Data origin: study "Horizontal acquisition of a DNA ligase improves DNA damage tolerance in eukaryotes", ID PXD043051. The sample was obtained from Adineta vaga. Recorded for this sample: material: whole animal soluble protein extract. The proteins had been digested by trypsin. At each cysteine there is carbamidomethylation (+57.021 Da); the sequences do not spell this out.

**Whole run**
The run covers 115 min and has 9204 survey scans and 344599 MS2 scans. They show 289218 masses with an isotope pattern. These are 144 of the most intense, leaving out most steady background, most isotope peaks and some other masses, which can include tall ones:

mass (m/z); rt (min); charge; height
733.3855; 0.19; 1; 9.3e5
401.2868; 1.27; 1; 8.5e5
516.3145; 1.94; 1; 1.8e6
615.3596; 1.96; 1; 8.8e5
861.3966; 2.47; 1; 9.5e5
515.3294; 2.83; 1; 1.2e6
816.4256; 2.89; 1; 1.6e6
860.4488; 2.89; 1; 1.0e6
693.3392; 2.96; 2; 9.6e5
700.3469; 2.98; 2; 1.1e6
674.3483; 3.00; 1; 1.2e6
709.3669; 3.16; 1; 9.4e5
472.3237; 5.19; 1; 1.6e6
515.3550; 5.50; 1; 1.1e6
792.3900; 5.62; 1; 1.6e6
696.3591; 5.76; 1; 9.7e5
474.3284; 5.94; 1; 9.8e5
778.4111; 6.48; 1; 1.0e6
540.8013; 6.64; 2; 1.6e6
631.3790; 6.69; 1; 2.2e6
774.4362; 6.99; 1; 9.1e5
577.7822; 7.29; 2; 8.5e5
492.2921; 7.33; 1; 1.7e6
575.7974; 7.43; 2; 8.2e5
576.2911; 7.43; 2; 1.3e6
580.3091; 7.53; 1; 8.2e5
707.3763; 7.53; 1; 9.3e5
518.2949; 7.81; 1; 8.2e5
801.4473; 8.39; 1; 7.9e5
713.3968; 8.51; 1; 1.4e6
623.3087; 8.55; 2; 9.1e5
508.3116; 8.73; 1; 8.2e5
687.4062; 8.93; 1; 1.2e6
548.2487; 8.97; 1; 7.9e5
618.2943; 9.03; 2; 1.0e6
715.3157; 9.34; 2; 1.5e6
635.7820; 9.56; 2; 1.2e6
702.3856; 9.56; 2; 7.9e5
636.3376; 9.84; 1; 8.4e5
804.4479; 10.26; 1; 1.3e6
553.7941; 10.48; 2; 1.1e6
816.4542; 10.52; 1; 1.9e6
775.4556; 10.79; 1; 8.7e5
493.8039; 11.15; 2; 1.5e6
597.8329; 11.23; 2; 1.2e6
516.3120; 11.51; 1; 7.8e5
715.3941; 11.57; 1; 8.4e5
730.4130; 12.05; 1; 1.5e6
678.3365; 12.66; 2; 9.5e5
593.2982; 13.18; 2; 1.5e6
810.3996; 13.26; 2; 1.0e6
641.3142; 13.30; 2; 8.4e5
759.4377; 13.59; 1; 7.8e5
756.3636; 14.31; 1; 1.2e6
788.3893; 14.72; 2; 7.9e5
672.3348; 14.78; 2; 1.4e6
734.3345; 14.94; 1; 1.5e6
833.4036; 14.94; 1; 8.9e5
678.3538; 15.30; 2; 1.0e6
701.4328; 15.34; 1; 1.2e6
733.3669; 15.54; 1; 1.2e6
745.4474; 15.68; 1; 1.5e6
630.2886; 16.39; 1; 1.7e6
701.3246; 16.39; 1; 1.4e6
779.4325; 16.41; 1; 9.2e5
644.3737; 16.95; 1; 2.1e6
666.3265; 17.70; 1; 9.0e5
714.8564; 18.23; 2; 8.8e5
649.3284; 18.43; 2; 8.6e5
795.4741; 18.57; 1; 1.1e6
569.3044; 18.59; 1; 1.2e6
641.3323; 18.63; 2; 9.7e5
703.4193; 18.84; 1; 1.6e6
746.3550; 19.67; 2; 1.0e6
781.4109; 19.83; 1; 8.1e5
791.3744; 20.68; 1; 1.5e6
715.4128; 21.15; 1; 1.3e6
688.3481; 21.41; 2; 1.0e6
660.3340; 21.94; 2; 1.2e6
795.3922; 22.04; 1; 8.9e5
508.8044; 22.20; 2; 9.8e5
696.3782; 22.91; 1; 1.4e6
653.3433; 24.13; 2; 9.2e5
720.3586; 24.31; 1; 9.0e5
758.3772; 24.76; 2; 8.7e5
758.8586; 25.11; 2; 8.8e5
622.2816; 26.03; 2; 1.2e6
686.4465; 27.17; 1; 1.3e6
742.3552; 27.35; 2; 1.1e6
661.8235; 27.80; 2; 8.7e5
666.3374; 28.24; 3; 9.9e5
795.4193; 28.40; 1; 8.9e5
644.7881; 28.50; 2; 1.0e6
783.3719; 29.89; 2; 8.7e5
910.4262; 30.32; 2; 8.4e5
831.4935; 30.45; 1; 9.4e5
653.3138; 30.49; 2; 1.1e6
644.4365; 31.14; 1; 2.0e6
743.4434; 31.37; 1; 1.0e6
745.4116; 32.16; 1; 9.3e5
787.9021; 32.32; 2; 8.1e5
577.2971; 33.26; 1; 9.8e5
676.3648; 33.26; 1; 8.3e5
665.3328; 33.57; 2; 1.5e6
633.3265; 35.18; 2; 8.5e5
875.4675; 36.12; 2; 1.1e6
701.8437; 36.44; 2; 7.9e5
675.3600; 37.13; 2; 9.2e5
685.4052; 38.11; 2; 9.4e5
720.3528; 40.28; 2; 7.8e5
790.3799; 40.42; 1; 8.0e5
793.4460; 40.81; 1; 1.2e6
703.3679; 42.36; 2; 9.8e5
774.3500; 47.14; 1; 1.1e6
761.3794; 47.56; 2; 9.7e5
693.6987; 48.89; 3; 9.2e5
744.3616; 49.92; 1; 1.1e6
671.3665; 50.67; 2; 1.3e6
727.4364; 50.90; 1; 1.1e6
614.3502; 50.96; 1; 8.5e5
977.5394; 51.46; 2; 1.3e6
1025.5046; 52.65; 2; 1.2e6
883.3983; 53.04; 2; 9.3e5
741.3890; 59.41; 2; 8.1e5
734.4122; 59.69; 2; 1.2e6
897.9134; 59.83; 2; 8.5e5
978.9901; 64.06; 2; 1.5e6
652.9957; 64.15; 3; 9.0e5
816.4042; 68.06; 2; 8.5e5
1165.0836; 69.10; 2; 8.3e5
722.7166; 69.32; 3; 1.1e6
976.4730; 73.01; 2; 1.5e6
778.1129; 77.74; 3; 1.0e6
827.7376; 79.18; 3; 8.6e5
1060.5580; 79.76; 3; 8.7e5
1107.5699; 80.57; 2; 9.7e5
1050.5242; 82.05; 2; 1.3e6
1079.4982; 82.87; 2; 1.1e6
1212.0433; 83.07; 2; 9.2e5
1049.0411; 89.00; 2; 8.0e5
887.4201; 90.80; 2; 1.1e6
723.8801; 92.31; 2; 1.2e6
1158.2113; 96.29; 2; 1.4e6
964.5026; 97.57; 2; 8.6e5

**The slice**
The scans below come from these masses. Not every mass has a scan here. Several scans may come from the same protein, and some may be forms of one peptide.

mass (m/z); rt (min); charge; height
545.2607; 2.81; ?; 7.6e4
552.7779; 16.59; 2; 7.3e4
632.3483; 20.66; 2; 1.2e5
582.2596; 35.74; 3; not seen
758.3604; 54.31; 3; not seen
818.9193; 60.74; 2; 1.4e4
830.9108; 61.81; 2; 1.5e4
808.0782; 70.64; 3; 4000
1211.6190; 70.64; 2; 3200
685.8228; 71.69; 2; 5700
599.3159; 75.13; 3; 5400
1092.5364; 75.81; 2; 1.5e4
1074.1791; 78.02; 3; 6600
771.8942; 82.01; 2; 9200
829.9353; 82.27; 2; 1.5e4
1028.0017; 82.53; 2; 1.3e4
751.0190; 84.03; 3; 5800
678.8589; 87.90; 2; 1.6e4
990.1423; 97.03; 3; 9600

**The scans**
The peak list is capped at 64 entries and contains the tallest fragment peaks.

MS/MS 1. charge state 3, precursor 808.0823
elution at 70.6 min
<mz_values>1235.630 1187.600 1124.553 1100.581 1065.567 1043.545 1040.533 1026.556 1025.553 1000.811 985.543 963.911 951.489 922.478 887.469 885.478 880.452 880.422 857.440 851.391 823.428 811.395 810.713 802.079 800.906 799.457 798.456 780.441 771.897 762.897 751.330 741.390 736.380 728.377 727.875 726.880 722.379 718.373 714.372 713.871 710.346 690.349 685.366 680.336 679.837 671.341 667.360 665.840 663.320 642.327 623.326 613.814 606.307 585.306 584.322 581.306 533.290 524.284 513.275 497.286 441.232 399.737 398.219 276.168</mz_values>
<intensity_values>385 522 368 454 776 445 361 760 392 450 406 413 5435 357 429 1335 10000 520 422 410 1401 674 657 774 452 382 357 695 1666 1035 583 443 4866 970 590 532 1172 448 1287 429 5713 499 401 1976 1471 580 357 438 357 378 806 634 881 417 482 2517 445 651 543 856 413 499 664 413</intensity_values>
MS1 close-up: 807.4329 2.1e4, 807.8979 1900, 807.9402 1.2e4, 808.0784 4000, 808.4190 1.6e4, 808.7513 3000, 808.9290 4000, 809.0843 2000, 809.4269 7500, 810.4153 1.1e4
Marked peaks:
  276.168 y2
  524.284 y4
  581.306 y5
  710.346 y6
  823.428 y7
  880.452 y8
  951.489 y9
  1235.630 y12
  690.349 y14^2+
  398.219 b3
  497.286 b4
  584.322 b5
  685.366 b6
  798.456 b7
  885.478 b8
  1043.545 b10
  1100.581 b11
  1187.600 b12
  679.837 b14^2+
  736.380 b15^2+
  771.897 b16^2+
  1124.553 b23^2+
  667.360 b6-H2O
  780.441 b7-H2O
  1025.553 b10-H2O
  513.275 b10-H2O^2+
  585.306 b12-H2O^2+
  613.814 b13-H2O^2+
  727.875 b15-NH3^2+
  762.897 b16-H2O^2+
  802.079 p-H2O^3+
  680.336 b14^2+ isotope
  728.377 b15-NH3^2+ isotope
Sequence: LFHVSTLSSAGSGNLAGIEGFTTR [99%]
From: DNA helicase (OKA104_LOCUS14233, A0A818WPT1, Adineta steineri)

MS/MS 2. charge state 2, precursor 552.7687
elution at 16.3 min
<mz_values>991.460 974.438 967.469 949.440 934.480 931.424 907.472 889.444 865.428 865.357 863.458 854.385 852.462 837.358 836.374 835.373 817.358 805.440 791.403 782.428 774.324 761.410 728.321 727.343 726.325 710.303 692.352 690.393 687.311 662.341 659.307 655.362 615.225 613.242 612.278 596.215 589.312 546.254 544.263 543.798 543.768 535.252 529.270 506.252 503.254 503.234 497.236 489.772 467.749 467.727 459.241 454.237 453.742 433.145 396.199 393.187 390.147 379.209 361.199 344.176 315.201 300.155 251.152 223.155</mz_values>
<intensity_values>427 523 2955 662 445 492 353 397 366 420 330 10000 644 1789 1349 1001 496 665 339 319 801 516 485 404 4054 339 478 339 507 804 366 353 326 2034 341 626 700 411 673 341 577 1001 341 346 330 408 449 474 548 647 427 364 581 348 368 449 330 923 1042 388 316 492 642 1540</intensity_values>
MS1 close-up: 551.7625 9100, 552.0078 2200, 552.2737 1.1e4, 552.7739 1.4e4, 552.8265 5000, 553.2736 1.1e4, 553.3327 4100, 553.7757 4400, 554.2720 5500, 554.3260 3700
Marked peaks:
  613.242 y4
  726.325 y5
  854.385 y6
  967.469 y7
  251.152 b2
  379.209 b3
  655.362 b5
  596.215 y4-NH3
  836.374 y6-H2O
  837.358 y6-NH3
  361.199 b3-H2O
  223.155 a2
  543.768 p-H2O^2+
Sequence: HIQLYCDR [99%]
From: DNA helicase (OKA104_LOCUS14233, A0A818WPT1, Adineta steineri)

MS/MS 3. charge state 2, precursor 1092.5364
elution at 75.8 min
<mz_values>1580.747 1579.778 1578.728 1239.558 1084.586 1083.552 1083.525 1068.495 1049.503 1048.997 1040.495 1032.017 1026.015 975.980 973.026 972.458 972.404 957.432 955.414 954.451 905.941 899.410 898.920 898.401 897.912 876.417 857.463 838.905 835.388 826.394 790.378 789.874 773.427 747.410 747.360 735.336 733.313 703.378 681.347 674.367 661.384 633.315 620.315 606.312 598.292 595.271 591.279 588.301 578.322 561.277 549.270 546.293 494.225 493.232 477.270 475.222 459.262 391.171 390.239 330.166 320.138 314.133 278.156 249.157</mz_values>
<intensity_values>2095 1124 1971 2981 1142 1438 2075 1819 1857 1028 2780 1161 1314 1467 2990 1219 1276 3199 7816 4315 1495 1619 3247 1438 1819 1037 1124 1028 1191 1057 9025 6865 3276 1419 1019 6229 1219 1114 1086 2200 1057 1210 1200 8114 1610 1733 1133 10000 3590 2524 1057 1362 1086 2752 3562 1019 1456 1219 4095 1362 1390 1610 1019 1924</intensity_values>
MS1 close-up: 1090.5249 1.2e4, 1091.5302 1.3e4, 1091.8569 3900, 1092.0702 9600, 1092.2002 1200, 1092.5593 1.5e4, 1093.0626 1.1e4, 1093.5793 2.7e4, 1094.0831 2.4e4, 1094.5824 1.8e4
Marked peaks: none made
Sequence: no peptide assigned

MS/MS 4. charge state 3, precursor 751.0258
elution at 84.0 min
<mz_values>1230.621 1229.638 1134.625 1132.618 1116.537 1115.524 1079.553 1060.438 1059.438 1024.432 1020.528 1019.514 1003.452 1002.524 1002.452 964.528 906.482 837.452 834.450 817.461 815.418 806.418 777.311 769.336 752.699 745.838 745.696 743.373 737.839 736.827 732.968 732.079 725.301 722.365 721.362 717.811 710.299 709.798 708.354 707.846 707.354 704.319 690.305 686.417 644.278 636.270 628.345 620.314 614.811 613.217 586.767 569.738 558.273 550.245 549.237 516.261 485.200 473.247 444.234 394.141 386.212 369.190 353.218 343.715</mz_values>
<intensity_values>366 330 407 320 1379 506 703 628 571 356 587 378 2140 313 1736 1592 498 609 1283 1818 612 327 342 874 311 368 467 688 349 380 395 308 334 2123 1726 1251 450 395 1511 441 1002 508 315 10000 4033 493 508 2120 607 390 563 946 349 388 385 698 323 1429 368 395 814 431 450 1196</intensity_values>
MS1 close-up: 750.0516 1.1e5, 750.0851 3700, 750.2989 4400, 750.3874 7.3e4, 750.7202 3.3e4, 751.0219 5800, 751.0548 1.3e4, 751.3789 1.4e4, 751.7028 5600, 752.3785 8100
Marked peaks:
  686.417 y6
  343.715 y6^2+
  817.461 y7
  964.528 y8
  1079.553 y9
  1059.438 b9
  586.767 b10^2+
  644.278 b11^2+
  717.811 b12^2+
  394.141 internal DFM
  1060.438 b9 isotope
Sequence: WDDLKGDDNLDFMPTILSR [90%]
From: DNA helicase (OKA104_LOCUS14233, A0A818WPT1, Adineta steineri)
Likely interfering peptide: HLYTLDSGDIINALTFSPNR, 3+, precursor 749.71. Ions: y3 386.212, y4 473.247, y5 620.314, b5 628.345, y6 721.362, b6 743.373, y7 834.450, b9 1002.452, y10 1132.618

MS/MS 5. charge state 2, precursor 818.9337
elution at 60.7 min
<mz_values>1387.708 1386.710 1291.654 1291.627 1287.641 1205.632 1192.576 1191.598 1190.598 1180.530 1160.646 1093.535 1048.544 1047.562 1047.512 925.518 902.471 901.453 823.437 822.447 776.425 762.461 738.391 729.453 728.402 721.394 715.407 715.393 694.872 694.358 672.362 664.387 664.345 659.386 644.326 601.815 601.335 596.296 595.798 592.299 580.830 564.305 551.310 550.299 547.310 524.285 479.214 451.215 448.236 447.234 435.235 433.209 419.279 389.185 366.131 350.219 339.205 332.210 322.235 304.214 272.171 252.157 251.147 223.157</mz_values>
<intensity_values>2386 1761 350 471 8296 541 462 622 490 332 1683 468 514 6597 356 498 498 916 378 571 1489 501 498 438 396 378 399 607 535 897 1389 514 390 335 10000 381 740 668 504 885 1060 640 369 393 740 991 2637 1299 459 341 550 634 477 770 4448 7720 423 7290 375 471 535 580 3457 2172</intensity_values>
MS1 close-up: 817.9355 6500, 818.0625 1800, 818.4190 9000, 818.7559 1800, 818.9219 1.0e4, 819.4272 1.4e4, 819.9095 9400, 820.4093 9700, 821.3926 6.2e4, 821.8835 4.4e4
Marked peaks:
  272.171 y2
  435.235 y3
  776.425 y6
  1093.535 y9
  1190.598 y10
  595.798 y10^2+
  1287.641 y11
  644.326 y11^2+
  1386.710 y12
  350.219 b3
  601.815 b11^2+
  332.210 b3-H2O
  223.157 a2
  596.296 y10^2+ isotope
  1191.598 y10 isotope
  1387.708 y12 isotope
Sequence: HIVPPMADIVEYPR [99%]
From: PPM-type phosphatase domain-containing protein (BJG266_LOCUS3212, A0A813X9L0, Adineta steineri)

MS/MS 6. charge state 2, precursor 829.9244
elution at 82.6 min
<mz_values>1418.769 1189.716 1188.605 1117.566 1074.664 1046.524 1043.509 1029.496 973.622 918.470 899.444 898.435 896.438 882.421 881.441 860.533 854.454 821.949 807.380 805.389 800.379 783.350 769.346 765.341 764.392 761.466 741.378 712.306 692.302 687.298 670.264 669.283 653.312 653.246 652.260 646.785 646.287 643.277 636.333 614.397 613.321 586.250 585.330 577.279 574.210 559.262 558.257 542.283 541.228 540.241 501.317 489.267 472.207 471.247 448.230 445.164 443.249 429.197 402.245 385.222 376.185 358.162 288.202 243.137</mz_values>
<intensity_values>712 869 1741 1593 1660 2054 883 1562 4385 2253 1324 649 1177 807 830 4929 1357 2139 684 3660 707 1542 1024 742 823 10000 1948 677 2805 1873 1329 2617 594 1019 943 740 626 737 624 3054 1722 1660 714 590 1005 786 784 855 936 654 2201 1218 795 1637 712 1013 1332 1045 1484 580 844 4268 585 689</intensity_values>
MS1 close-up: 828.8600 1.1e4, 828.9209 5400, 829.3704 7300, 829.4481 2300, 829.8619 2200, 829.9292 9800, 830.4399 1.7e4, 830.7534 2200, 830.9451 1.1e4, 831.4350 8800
Marked peaks:
  288.202 y2
  448.230 y3
  577.279 y4
  692.302 y5
  805.389 y6
  918.470 y7
  1046.524 y8
  1117.566 y9
  1188.605 y10
  243.137 b2
  358.162 b3
  471.247 b4
  542.283 b5
  613.321 b6
  741.378 b7
  854.454 b8
  559.262 y4-H2O
  1029.496 y8-NH3
  443.249 a4
  429.197 internal EDIA
Sequence: LEDIAAQLLDECLR [99%]
From: a variant or close relative of PPM-type phosphatase domain-containing protein (BJG266_LOCUS3212, A0A813X9L0, Adineta steineri)

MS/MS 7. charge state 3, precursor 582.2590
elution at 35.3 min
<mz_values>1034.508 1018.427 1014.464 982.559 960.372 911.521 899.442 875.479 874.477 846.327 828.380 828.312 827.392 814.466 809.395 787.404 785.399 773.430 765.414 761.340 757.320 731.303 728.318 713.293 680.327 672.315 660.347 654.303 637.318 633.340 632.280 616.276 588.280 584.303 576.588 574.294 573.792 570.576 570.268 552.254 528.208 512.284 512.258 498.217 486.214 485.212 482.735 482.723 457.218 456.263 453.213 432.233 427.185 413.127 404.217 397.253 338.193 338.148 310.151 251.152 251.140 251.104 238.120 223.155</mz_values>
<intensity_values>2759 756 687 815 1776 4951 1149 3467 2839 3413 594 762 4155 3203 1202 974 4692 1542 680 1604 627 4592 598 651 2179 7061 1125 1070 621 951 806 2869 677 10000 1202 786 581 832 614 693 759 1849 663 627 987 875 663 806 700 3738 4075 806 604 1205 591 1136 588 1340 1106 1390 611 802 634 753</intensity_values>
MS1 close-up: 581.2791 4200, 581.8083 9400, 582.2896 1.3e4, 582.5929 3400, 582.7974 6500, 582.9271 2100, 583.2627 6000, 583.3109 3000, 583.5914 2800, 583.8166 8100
Marked peaks:
  397.253 y3
  512.284 y4
  672.315 y5
  785.399 y6
  899.442 y7
  1014.464 y8
  251.152 b2
  453.213 b4
  616.276 b5
  731.303 b6
  846.327 b7
  960.372 b8
  654.303 y5-H2O
  713.293 b6-H2O
  828.312 b7-H2O
  223.155 a2
  588.280 a5
  576.588 p-NH3^3+
  413.127 internal CDH
Sequence: HLSDYDDNLCDHLK [99%]
From: a variant or close relative of DNA helicase (OKA104_LOCUS14233, A0A818WPT1, Adineta steineri)
Likely interfering peptide: KCTIIDAWR, 2+, precursor 581.81. Ions: y5 660.347, y6 773.430, y7 874.477, y8 1034.508

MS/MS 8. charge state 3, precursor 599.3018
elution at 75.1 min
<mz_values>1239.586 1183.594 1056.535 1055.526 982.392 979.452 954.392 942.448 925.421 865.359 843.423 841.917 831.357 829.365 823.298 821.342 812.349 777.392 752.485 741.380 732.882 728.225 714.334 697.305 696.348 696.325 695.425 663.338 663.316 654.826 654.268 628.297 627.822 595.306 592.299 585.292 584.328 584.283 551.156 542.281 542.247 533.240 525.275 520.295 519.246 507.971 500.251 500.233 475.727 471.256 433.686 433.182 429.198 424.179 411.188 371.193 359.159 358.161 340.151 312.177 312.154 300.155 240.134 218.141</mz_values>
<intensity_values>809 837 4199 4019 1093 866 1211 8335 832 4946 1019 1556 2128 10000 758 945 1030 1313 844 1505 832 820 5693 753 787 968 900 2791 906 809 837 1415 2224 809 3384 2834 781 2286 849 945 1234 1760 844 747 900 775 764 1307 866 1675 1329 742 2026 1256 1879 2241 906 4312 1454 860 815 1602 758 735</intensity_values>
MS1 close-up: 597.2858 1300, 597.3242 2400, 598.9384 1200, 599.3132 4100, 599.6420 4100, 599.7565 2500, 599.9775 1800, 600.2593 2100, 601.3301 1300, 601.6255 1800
Marked peaks:
  312.177 y2
  585.292 y4
  1183.594 y9
  592.299 y9^2+
  627.822 y10^2+
  663.338 y11^2+
  777.392 y13^2+
  841.917 y14^2+
  358.161 b3
  542.281 b5
  696.325 y5-NH3
  654.826 y11-NH3^2+
  340.151 b3-H2O
  595.306 b6-H2O
  300.155 internal DIA
  371.193 internal DIAA
  429.198 internal EDIA
Sequence: LEDIAAELIDQCLHR [99%]
From: PPM-type phosphatase domain-containing protein (BJG266_LOCUS3212, A0A813X9L0, Adineta steineri)

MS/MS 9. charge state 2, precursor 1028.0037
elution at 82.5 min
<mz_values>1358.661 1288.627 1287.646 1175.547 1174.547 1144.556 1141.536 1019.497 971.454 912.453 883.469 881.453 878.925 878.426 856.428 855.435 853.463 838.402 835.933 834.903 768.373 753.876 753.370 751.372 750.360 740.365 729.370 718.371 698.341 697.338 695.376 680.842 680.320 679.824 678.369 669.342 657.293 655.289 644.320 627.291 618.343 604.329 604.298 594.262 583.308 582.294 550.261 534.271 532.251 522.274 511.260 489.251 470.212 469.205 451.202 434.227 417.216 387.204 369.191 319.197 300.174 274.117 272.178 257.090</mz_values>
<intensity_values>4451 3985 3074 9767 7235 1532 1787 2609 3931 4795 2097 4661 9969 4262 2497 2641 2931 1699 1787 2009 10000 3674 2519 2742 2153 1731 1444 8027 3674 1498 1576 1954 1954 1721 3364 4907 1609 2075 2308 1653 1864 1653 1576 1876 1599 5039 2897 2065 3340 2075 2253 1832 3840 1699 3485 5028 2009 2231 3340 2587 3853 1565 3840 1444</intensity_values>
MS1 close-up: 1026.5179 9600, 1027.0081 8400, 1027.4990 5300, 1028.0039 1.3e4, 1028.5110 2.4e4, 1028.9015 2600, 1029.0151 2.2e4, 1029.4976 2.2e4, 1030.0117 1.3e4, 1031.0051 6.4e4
Marked peaks:
  319.197 y3
  434.227 y4
  604.329 y6
  718.371 y7
  855.435 y8
  912.453 y9
  1174.547 y11
  1287.646 y12
  644.320 y12^2+
  1358.661 y13
  753.370 y14^2+
  834.903 y15^2+
  878.426 y16^2+
  971.454 y17^2+
  300.174 b2
  387.204 b3
  550.261 b4
  697.338 b5
  768.373 b6
  881.453 b7
  838.402 y8-NH3
  369.191 b3-H2O
  532.251 b4-H2O
  750.360 b6-H2O
  272.178 a2
  522.274 a4
  669.342 a5
  853.463 a7
  1019.497 p-NH3^2+
  274.117 internal WS
  469.205 internal SYFA
  753.876 y14^2+ isotope
  1175.547 y11 isotope
Sequence: LWSYFAIFDGHNGIDTAK [99%]
From: PPM-type phosphatase domain-containing protein (BJG266_LOCUS3212, A0A813X9L0, Adineta steineri)

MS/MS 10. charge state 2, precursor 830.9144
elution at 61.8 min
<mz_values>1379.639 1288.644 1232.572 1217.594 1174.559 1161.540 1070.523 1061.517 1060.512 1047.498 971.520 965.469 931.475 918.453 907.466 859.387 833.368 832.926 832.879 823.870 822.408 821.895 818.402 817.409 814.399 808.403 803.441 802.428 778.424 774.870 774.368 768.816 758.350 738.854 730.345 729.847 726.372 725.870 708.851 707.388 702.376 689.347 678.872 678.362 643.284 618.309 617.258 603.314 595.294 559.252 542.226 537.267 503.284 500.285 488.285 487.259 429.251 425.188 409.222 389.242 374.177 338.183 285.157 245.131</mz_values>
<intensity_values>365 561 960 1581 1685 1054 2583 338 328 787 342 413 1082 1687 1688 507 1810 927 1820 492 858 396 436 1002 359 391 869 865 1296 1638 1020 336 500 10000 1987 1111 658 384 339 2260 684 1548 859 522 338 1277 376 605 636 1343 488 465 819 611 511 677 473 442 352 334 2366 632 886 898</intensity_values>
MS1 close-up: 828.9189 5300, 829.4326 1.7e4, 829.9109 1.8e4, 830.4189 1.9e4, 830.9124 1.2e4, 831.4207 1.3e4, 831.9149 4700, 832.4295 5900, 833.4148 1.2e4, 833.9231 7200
Marked peaks:
  488.285 y4
  603.314 y5
  702.376 y6
  817.409 y7
  918.453 y8
  1047.498 y9
  1161.540 y10
  1232.572 y11
  1379.639 y12
  738.854 y13^2+
  774.368 y14^2+
  429.251 b4
  500.285 b5
  729.847 y13-H2O^2+
  730.345 y13-NH3^2+
  821.895 p-H2O^2+
  822.408 p-NH3^2+
  559.252 internal PFANE
  774.870 y14^2+ isotope
Sequence: LAPFANETDVDEALR [99%]
From: DNA helicase (OKA104_LOCUS14233, A0A818WPT1, Adineta steineri)

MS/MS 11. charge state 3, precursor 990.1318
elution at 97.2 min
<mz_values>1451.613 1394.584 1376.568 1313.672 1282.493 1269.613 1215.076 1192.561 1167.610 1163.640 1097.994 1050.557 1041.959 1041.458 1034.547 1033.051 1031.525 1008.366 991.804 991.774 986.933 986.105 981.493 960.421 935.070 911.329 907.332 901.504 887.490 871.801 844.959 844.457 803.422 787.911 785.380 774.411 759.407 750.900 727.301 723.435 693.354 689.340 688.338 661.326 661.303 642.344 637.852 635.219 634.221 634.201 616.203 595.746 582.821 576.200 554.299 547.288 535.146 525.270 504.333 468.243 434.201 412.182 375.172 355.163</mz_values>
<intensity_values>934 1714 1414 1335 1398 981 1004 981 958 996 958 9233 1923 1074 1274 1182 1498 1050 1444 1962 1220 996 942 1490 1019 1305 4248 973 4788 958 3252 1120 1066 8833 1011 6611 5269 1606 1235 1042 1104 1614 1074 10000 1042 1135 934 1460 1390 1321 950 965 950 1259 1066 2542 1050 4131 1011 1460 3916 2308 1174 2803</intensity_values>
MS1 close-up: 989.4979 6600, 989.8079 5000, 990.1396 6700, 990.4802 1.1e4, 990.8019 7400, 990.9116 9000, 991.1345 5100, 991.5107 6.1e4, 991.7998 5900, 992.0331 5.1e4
Marked peaks:
  434.201 y4
  547.288 y5
  661.326 y6
  774.411 y7
  887.490 y8
  1050.557 y9
  1163.640 y10
  759.407 y13^2+
  787.911 y14^2+
  844.457 y15^2+
  1031.525 y18^2+
  535.146 b5
  634.221 b6
  907.332 b8
  1008.366 b9
  1394.584 b12
  1451.613 b13
  637.852 y11-NH3^2+
  750.900 y13-NH3^2+
  616.203 b6-H2O
  1376.568 b12-H2O
  355.163 internal PEQ
  375.172 internal CIT
  412.182 internal GPEQ
  468.243 internal PEQI
Sequence: DDSGCVCITCLIGPEQIYLINIGDSR [99%]
From: PPM-type phosphatase domain-containing protein (BJG266_LOCUS3212, A0A813X9L0, Adineta steineri)

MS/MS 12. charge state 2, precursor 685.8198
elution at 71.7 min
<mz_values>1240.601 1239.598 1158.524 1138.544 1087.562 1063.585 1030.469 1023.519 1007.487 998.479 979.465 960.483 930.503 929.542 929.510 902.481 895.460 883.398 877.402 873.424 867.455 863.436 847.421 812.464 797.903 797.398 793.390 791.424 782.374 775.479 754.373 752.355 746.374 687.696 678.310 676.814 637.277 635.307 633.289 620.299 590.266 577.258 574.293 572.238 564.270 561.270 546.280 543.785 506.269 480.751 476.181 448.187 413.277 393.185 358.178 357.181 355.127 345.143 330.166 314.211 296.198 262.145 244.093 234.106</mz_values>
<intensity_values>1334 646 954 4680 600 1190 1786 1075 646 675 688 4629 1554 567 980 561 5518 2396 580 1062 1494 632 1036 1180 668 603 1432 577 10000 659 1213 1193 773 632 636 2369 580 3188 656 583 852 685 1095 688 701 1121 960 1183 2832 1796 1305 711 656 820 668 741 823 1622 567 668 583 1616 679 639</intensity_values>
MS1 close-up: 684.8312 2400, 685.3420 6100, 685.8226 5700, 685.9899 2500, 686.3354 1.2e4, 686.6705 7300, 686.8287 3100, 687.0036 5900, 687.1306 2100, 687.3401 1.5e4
Marked peaks:
  393.185 y3
  506.269 y4
  635.307 y5
  782.374 y6
  895.460 y7
  1023.519 y8
  1138.544 y9
  1239.598 y10
  620.299 y10^2+
  476.181 b4
  561.270 y9-NH3^2+
  572.238 b5-NH3
  448.187 a4
  676.814 p-H2O^2+
  244.093 internal DQ
  345.143 internal TDQ
Sequence: MTDQLFELMDK [99%]
From: Uncharacterized protein (QVE165_LOCUS7971, A0A813XNL2, Adineta steineri)

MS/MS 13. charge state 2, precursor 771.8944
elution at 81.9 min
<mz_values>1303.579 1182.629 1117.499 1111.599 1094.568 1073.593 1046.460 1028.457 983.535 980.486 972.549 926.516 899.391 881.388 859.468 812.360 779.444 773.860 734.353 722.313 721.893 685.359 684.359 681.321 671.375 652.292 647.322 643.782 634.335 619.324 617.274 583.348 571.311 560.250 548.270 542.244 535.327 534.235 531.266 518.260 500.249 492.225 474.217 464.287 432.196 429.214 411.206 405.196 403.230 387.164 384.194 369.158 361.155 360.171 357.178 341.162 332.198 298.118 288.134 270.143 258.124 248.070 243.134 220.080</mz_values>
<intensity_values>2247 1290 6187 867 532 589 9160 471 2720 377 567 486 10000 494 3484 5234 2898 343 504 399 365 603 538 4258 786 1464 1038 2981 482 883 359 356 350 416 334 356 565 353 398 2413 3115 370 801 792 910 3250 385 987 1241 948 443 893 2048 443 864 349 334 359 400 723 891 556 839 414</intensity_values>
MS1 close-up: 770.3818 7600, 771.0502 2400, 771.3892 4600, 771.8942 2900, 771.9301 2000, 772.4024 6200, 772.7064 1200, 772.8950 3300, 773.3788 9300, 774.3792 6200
Marked peaks:
  464.287 y4
  535.327 y5
  779.444 y7
  926.516 y8
  983.535 y9
  1111.599 y10
  1182.629 y11
  248.070 b2
  361.155 b3
  432.196 b4
  560.250 b5
  617.274 b6
  1094.568 y10-NH3
  542.244 b5-H2O
Sequence: SCLAQGFPFAFGLK [99%]
From: a variant or close relative of DNA helicase (OKA104_LOCUS14233, A0A818WPT1, Adineta steineri)
Likely interfering peptide: LDQLIYIPLPDDK, 2+, precursor 771.93. Ions: b3 357.178, y4 474.217, b5 583.348, y6 684.359, y9 1073.593

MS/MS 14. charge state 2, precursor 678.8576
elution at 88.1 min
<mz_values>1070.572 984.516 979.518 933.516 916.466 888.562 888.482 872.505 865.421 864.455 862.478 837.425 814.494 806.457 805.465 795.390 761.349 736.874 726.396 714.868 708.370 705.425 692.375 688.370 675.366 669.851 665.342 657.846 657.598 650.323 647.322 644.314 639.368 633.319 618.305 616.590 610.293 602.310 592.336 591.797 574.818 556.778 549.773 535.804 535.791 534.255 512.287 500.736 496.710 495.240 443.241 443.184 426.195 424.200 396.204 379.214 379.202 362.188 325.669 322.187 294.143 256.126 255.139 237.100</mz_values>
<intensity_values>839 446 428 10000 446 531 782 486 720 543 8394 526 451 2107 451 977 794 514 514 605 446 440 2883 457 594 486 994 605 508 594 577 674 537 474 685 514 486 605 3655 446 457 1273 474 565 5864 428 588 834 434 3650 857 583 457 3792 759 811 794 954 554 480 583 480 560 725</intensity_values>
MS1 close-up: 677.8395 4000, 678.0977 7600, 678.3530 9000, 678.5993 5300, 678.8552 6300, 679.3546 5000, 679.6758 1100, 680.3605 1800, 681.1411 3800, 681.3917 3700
Marked peaks:
  379.214 y3
  692.375 y6
  805.465 y7
  862.478 y8
  933.516 y9
  1070.572 y10
  535.791 y10^2+
  592.336 y11^2+
  424.200 b3
  495.240 b4
  665.342 b6
  865.421 b8
  591.797 b11^2+
  362.188 y3-NH3
  534.255 b5-H2O
  647.322 b6-H2O
  396.204 a3
  837.425 a8
  669.851 p-H2O^2+
  322.187 internal LHA
Sequence: [Acetyl]-MLHAGIEALFGR [99%]
From: PPM-type phosphatase domain-containing protein (BJG266_LOCUS3212, A0A813X9L0, Adineta steineri)

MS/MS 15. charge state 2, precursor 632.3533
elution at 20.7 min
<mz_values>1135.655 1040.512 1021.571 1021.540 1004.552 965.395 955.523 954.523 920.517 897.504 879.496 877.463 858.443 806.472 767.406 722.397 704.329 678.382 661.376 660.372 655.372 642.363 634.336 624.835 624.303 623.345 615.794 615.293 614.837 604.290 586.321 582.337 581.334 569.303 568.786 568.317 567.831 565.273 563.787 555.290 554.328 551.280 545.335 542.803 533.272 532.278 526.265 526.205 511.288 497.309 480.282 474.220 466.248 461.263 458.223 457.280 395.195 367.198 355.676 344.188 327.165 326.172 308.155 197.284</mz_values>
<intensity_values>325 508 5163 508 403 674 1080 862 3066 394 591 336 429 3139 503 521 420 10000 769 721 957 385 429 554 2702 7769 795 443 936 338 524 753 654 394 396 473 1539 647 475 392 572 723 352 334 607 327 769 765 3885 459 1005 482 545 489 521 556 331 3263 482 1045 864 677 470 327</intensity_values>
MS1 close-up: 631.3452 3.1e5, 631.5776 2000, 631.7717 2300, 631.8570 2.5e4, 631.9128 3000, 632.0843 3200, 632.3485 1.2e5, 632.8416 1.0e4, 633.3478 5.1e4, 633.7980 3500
Marked peaks:
  367.198 y3
  480.282 y4
  581.334 y5
  678.382 y6
  806.472 y7
  920.517 y8
  1021.571 y9
  511.288 y9^2+
  567.831 y10^2+
  344.188 b3
  458.223 b4
  586.321 b5
  897.504 b8
  954.523 b9
  660.372 y6-H2O
  1004.552 y9-NH3
  326.172 b3-H2O
  568.317 b5-H2O
  879.496 b8-H2O
  623.345 p-H2O^2+
  457.280 internal ITNK
  532.278 internal PTIGY
Sequence: EITNKPTIGYK [99%]
From: LTD domain-containing protein (EDS130_LOCUS39698, A0A815PTZ3, Adineta ricciae)

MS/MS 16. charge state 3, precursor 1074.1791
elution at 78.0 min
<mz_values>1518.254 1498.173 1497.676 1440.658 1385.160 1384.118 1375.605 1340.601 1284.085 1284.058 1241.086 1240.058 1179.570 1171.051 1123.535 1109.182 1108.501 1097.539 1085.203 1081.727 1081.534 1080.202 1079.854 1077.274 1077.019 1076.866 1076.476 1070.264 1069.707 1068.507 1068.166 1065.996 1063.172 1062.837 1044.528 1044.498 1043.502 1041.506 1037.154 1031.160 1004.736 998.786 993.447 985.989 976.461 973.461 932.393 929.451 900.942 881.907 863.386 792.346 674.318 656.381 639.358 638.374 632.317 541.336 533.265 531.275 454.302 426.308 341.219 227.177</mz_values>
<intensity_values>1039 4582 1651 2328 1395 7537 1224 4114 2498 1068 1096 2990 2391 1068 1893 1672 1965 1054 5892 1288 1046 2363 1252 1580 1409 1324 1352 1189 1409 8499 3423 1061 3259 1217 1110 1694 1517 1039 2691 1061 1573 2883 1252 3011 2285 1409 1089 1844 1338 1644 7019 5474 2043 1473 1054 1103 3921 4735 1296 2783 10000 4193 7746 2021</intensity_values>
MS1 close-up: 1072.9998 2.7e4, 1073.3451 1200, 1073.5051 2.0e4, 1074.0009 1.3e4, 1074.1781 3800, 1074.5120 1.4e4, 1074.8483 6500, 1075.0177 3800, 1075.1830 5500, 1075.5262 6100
Marked peaks:
  531.275 y4
  632.317 y5
  792.346 y6
  863.386 y7
  976.461 y8
  900.942 y15^2+
  929.451 y16^2+
  985.989 y17^2+
  1043.502 y18^2+
  1240.058 y21^2+
  1340.601 y23^2+
  1384.118 y24^2+
  1440.658 y25^2+
  1497.676 y26^2+
  998.786 y26^3+
  227.177 b2
  341.219 b3
  454.302 b4
  541.336 b5
  1065.996 b19^2+
  1179.570 b21^2+
  1375.605 y24-NH3^2+
  1171.051 b21-NH3^2+
  1385.160 b25-H2O^2+
  426.308 a4
  1068.166 p-H2O^3+
  1068.507 p-NH3^3+
  1498.173 y26^2+ isotope
Sequence: LLNISNSDDYDLGGHFLQQNLACTPVCR [99%]
From: LTD domain-containing protein (EDS130_LOCUS39698, A0A815PTZ3, Adineta ricciae)

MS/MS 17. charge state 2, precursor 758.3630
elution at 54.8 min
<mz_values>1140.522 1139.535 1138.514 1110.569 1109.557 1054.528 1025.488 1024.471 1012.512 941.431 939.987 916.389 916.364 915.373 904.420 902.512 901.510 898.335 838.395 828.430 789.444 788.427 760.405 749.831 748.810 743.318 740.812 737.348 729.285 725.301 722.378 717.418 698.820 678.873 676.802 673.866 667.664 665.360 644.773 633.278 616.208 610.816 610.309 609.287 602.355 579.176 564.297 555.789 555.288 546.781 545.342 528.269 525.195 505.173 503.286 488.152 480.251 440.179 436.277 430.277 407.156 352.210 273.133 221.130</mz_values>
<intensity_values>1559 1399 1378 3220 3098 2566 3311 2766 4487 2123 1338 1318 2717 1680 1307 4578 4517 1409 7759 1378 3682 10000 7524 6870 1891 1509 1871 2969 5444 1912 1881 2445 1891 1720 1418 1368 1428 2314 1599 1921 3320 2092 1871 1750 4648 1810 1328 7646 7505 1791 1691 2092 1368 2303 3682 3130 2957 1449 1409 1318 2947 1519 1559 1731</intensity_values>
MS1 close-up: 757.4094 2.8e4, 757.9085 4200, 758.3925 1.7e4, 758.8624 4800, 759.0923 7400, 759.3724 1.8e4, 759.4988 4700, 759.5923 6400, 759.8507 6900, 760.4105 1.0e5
Marked peaks:
  665.360 y5
  828.430 y6
  1012.512 y8
  1109.557 y9
  555.288 y9^2+
  407.156 b3
  546.781 y9-NH3^2+
  610.309 y10-H2O^2+
  749.831 p-NH3^2+
  555.789 y9^2+ isotope
  610.816 y10-H2O^2+ isotope
  1110.569 y9 isotope
Sequence: YDQPPSYETFIR [55%]
From: Jumonji domain-containing protein 4 (EDS130_LOCUS20937, A0A814QEF8, Adineta ricciae), if the peptide is right

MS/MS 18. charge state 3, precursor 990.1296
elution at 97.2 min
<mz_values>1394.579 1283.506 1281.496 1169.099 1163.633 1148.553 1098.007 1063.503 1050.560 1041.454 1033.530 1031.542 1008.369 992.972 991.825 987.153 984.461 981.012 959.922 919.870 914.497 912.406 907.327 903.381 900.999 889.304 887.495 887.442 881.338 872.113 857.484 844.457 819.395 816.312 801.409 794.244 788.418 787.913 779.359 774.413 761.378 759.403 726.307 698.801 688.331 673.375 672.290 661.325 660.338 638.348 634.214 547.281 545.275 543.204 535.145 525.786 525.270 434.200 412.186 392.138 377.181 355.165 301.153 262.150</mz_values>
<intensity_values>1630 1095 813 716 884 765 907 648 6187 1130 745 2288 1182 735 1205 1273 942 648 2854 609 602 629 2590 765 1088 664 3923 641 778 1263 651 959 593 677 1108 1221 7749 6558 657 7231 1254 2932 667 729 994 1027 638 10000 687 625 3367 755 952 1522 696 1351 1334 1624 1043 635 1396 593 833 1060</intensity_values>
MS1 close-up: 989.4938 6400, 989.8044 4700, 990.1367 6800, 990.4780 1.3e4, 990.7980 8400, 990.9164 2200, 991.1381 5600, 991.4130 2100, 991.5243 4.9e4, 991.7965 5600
The same precursor as scan 11 and at about the same time. Recurring here: that scan's y7, y8, y9, y10, y13^2+, y14^2+, y15^2+ and y18^2+.
Marked peaks:
  262.150 y2
  377.181 y3
  434.200 y4
  547.281 y5
  661.325 y6
  774.413 y7
  887.495 y8
  1050.560 y9
  525.786 y9^2+
  1163.633 y10
  759.403 y13^2+
  787.913 y14^2+
  844.457 y15^2+
  900.999 y16^2+
  981.012 y17^2+
  1031.542 y18^2+
  535.145 b5
  634.214 b6
  794.244 b7
  907.327 b8
  1008.369 b9
  1281.496 b11
  1394.579 b12
  1033.530 y9-NH3
  984.461 p-NH3^3+
  355.165 internal PEQ
  412.186 internal GPEQ
  788.418 y14^2+ isotope
Sequence: DDSGCVCITCLIGPEQIYLINIGDSR [99%]
From: PPM-type phosphatase domain-containing protein (BJG266_LOCUS3212, A0A813X9L0, Adineta steineri)

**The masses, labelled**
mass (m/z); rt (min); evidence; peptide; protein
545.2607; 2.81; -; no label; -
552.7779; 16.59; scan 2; HIQLYCDR; DNA helicase (A0A818WPT1)
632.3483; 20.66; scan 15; EITNKPTIGYK; LTD domain-containing protein (A0A815PTZ3)
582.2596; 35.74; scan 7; HLSDYDDNLCDHLK; a variant or close relative of DNA helicase (A0A818WPT1)
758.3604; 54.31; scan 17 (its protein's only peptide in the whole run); YDQPPSYETFIR (uncertain); Jumonji domain-containing protein 4 (A0A814QEF8), if the peptide is right (rests on one peptide)
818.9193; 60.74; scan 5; HIVPPMADIVEYPR; PPM-type phosphatase domain-containing protein (A0A813X9L0)
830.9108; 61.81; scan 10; LAPFANETDVDEALR; DNA helicase (A0A818WPT1)
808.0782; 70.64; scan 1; LFHVSTLSSAGSGNLAGIEGFTTR; DNA helicase (A0A818WPT1)
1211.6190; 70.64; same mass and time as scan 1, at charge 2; LFHVSTLSSAGSGNLAGIEGFTTR; DNA helicase (A0A818WPT1)
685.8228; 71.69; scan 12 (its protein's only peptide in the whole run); MTDQLFELMDK; Uncharacterized protein (A0A813XNL2) (rests on one peptide)
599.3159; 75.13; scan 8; LEDIAAELIDQCLHR; PPM-type phosphatase domain-containing protein (A0A813X9L0)
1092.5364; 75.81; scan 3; no label; -
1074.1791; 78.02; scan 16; LLNISNSDDYDLGGHFLQQNLACTPVCR; LTD domain-containing protein (A0A815PTZ3)
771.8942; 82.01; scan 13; SCLAQGFPFAFGLK; a variant or close relative of DNA helicase (A0A818WPT1)
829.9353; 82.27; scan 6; LEDIAAQLLDECLR; a variant or close relative of PPM-type phosphatase domain-containing protein (A0A813X9L0)
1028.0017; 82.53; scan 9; LWSYFAIFDGHNGIDTAK; PPM-type phosphatase domain-containing protein (A0A813X9L0)
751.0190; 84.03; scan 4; WDDLKGDDNLDFMPTILSR; DNA helicase (A0A818WPT1)
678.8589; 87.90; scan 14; [Acetyl]-MLHAGIEALFGR; PPM-type phosphatase domain-containing protein (A0A813X9L0)
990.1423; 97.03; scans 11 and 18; DDSGCVCITCLIGPEQIYLINIGDSR; PPM-type phosphatase domain-containing protein (A0A813X9L0)

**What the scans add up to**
- Scans 1, 2, 4, 7, 10 and 13: 6 peptides of DNA helicase (OKA104_LOCUS14233, A0A818WPT1, Adineta steineri) or of its close relatives.
- Scans 5, 6, 8, 9, 11, 14 and 18: 6 peptides of PPM-type phosphatase domain-containing protein (BJG266_LOCUS3212, A0A813X9L0, Adineta steineri) or of its close relatives.
- Scans 15 and 16: 2 peptides of LTD domain-containing protein (EDS130_LOCUS39698, A0A815PTZ3, Adineta ricciae). These scans cover residues 283-293 and 316-343 of its 537 residues.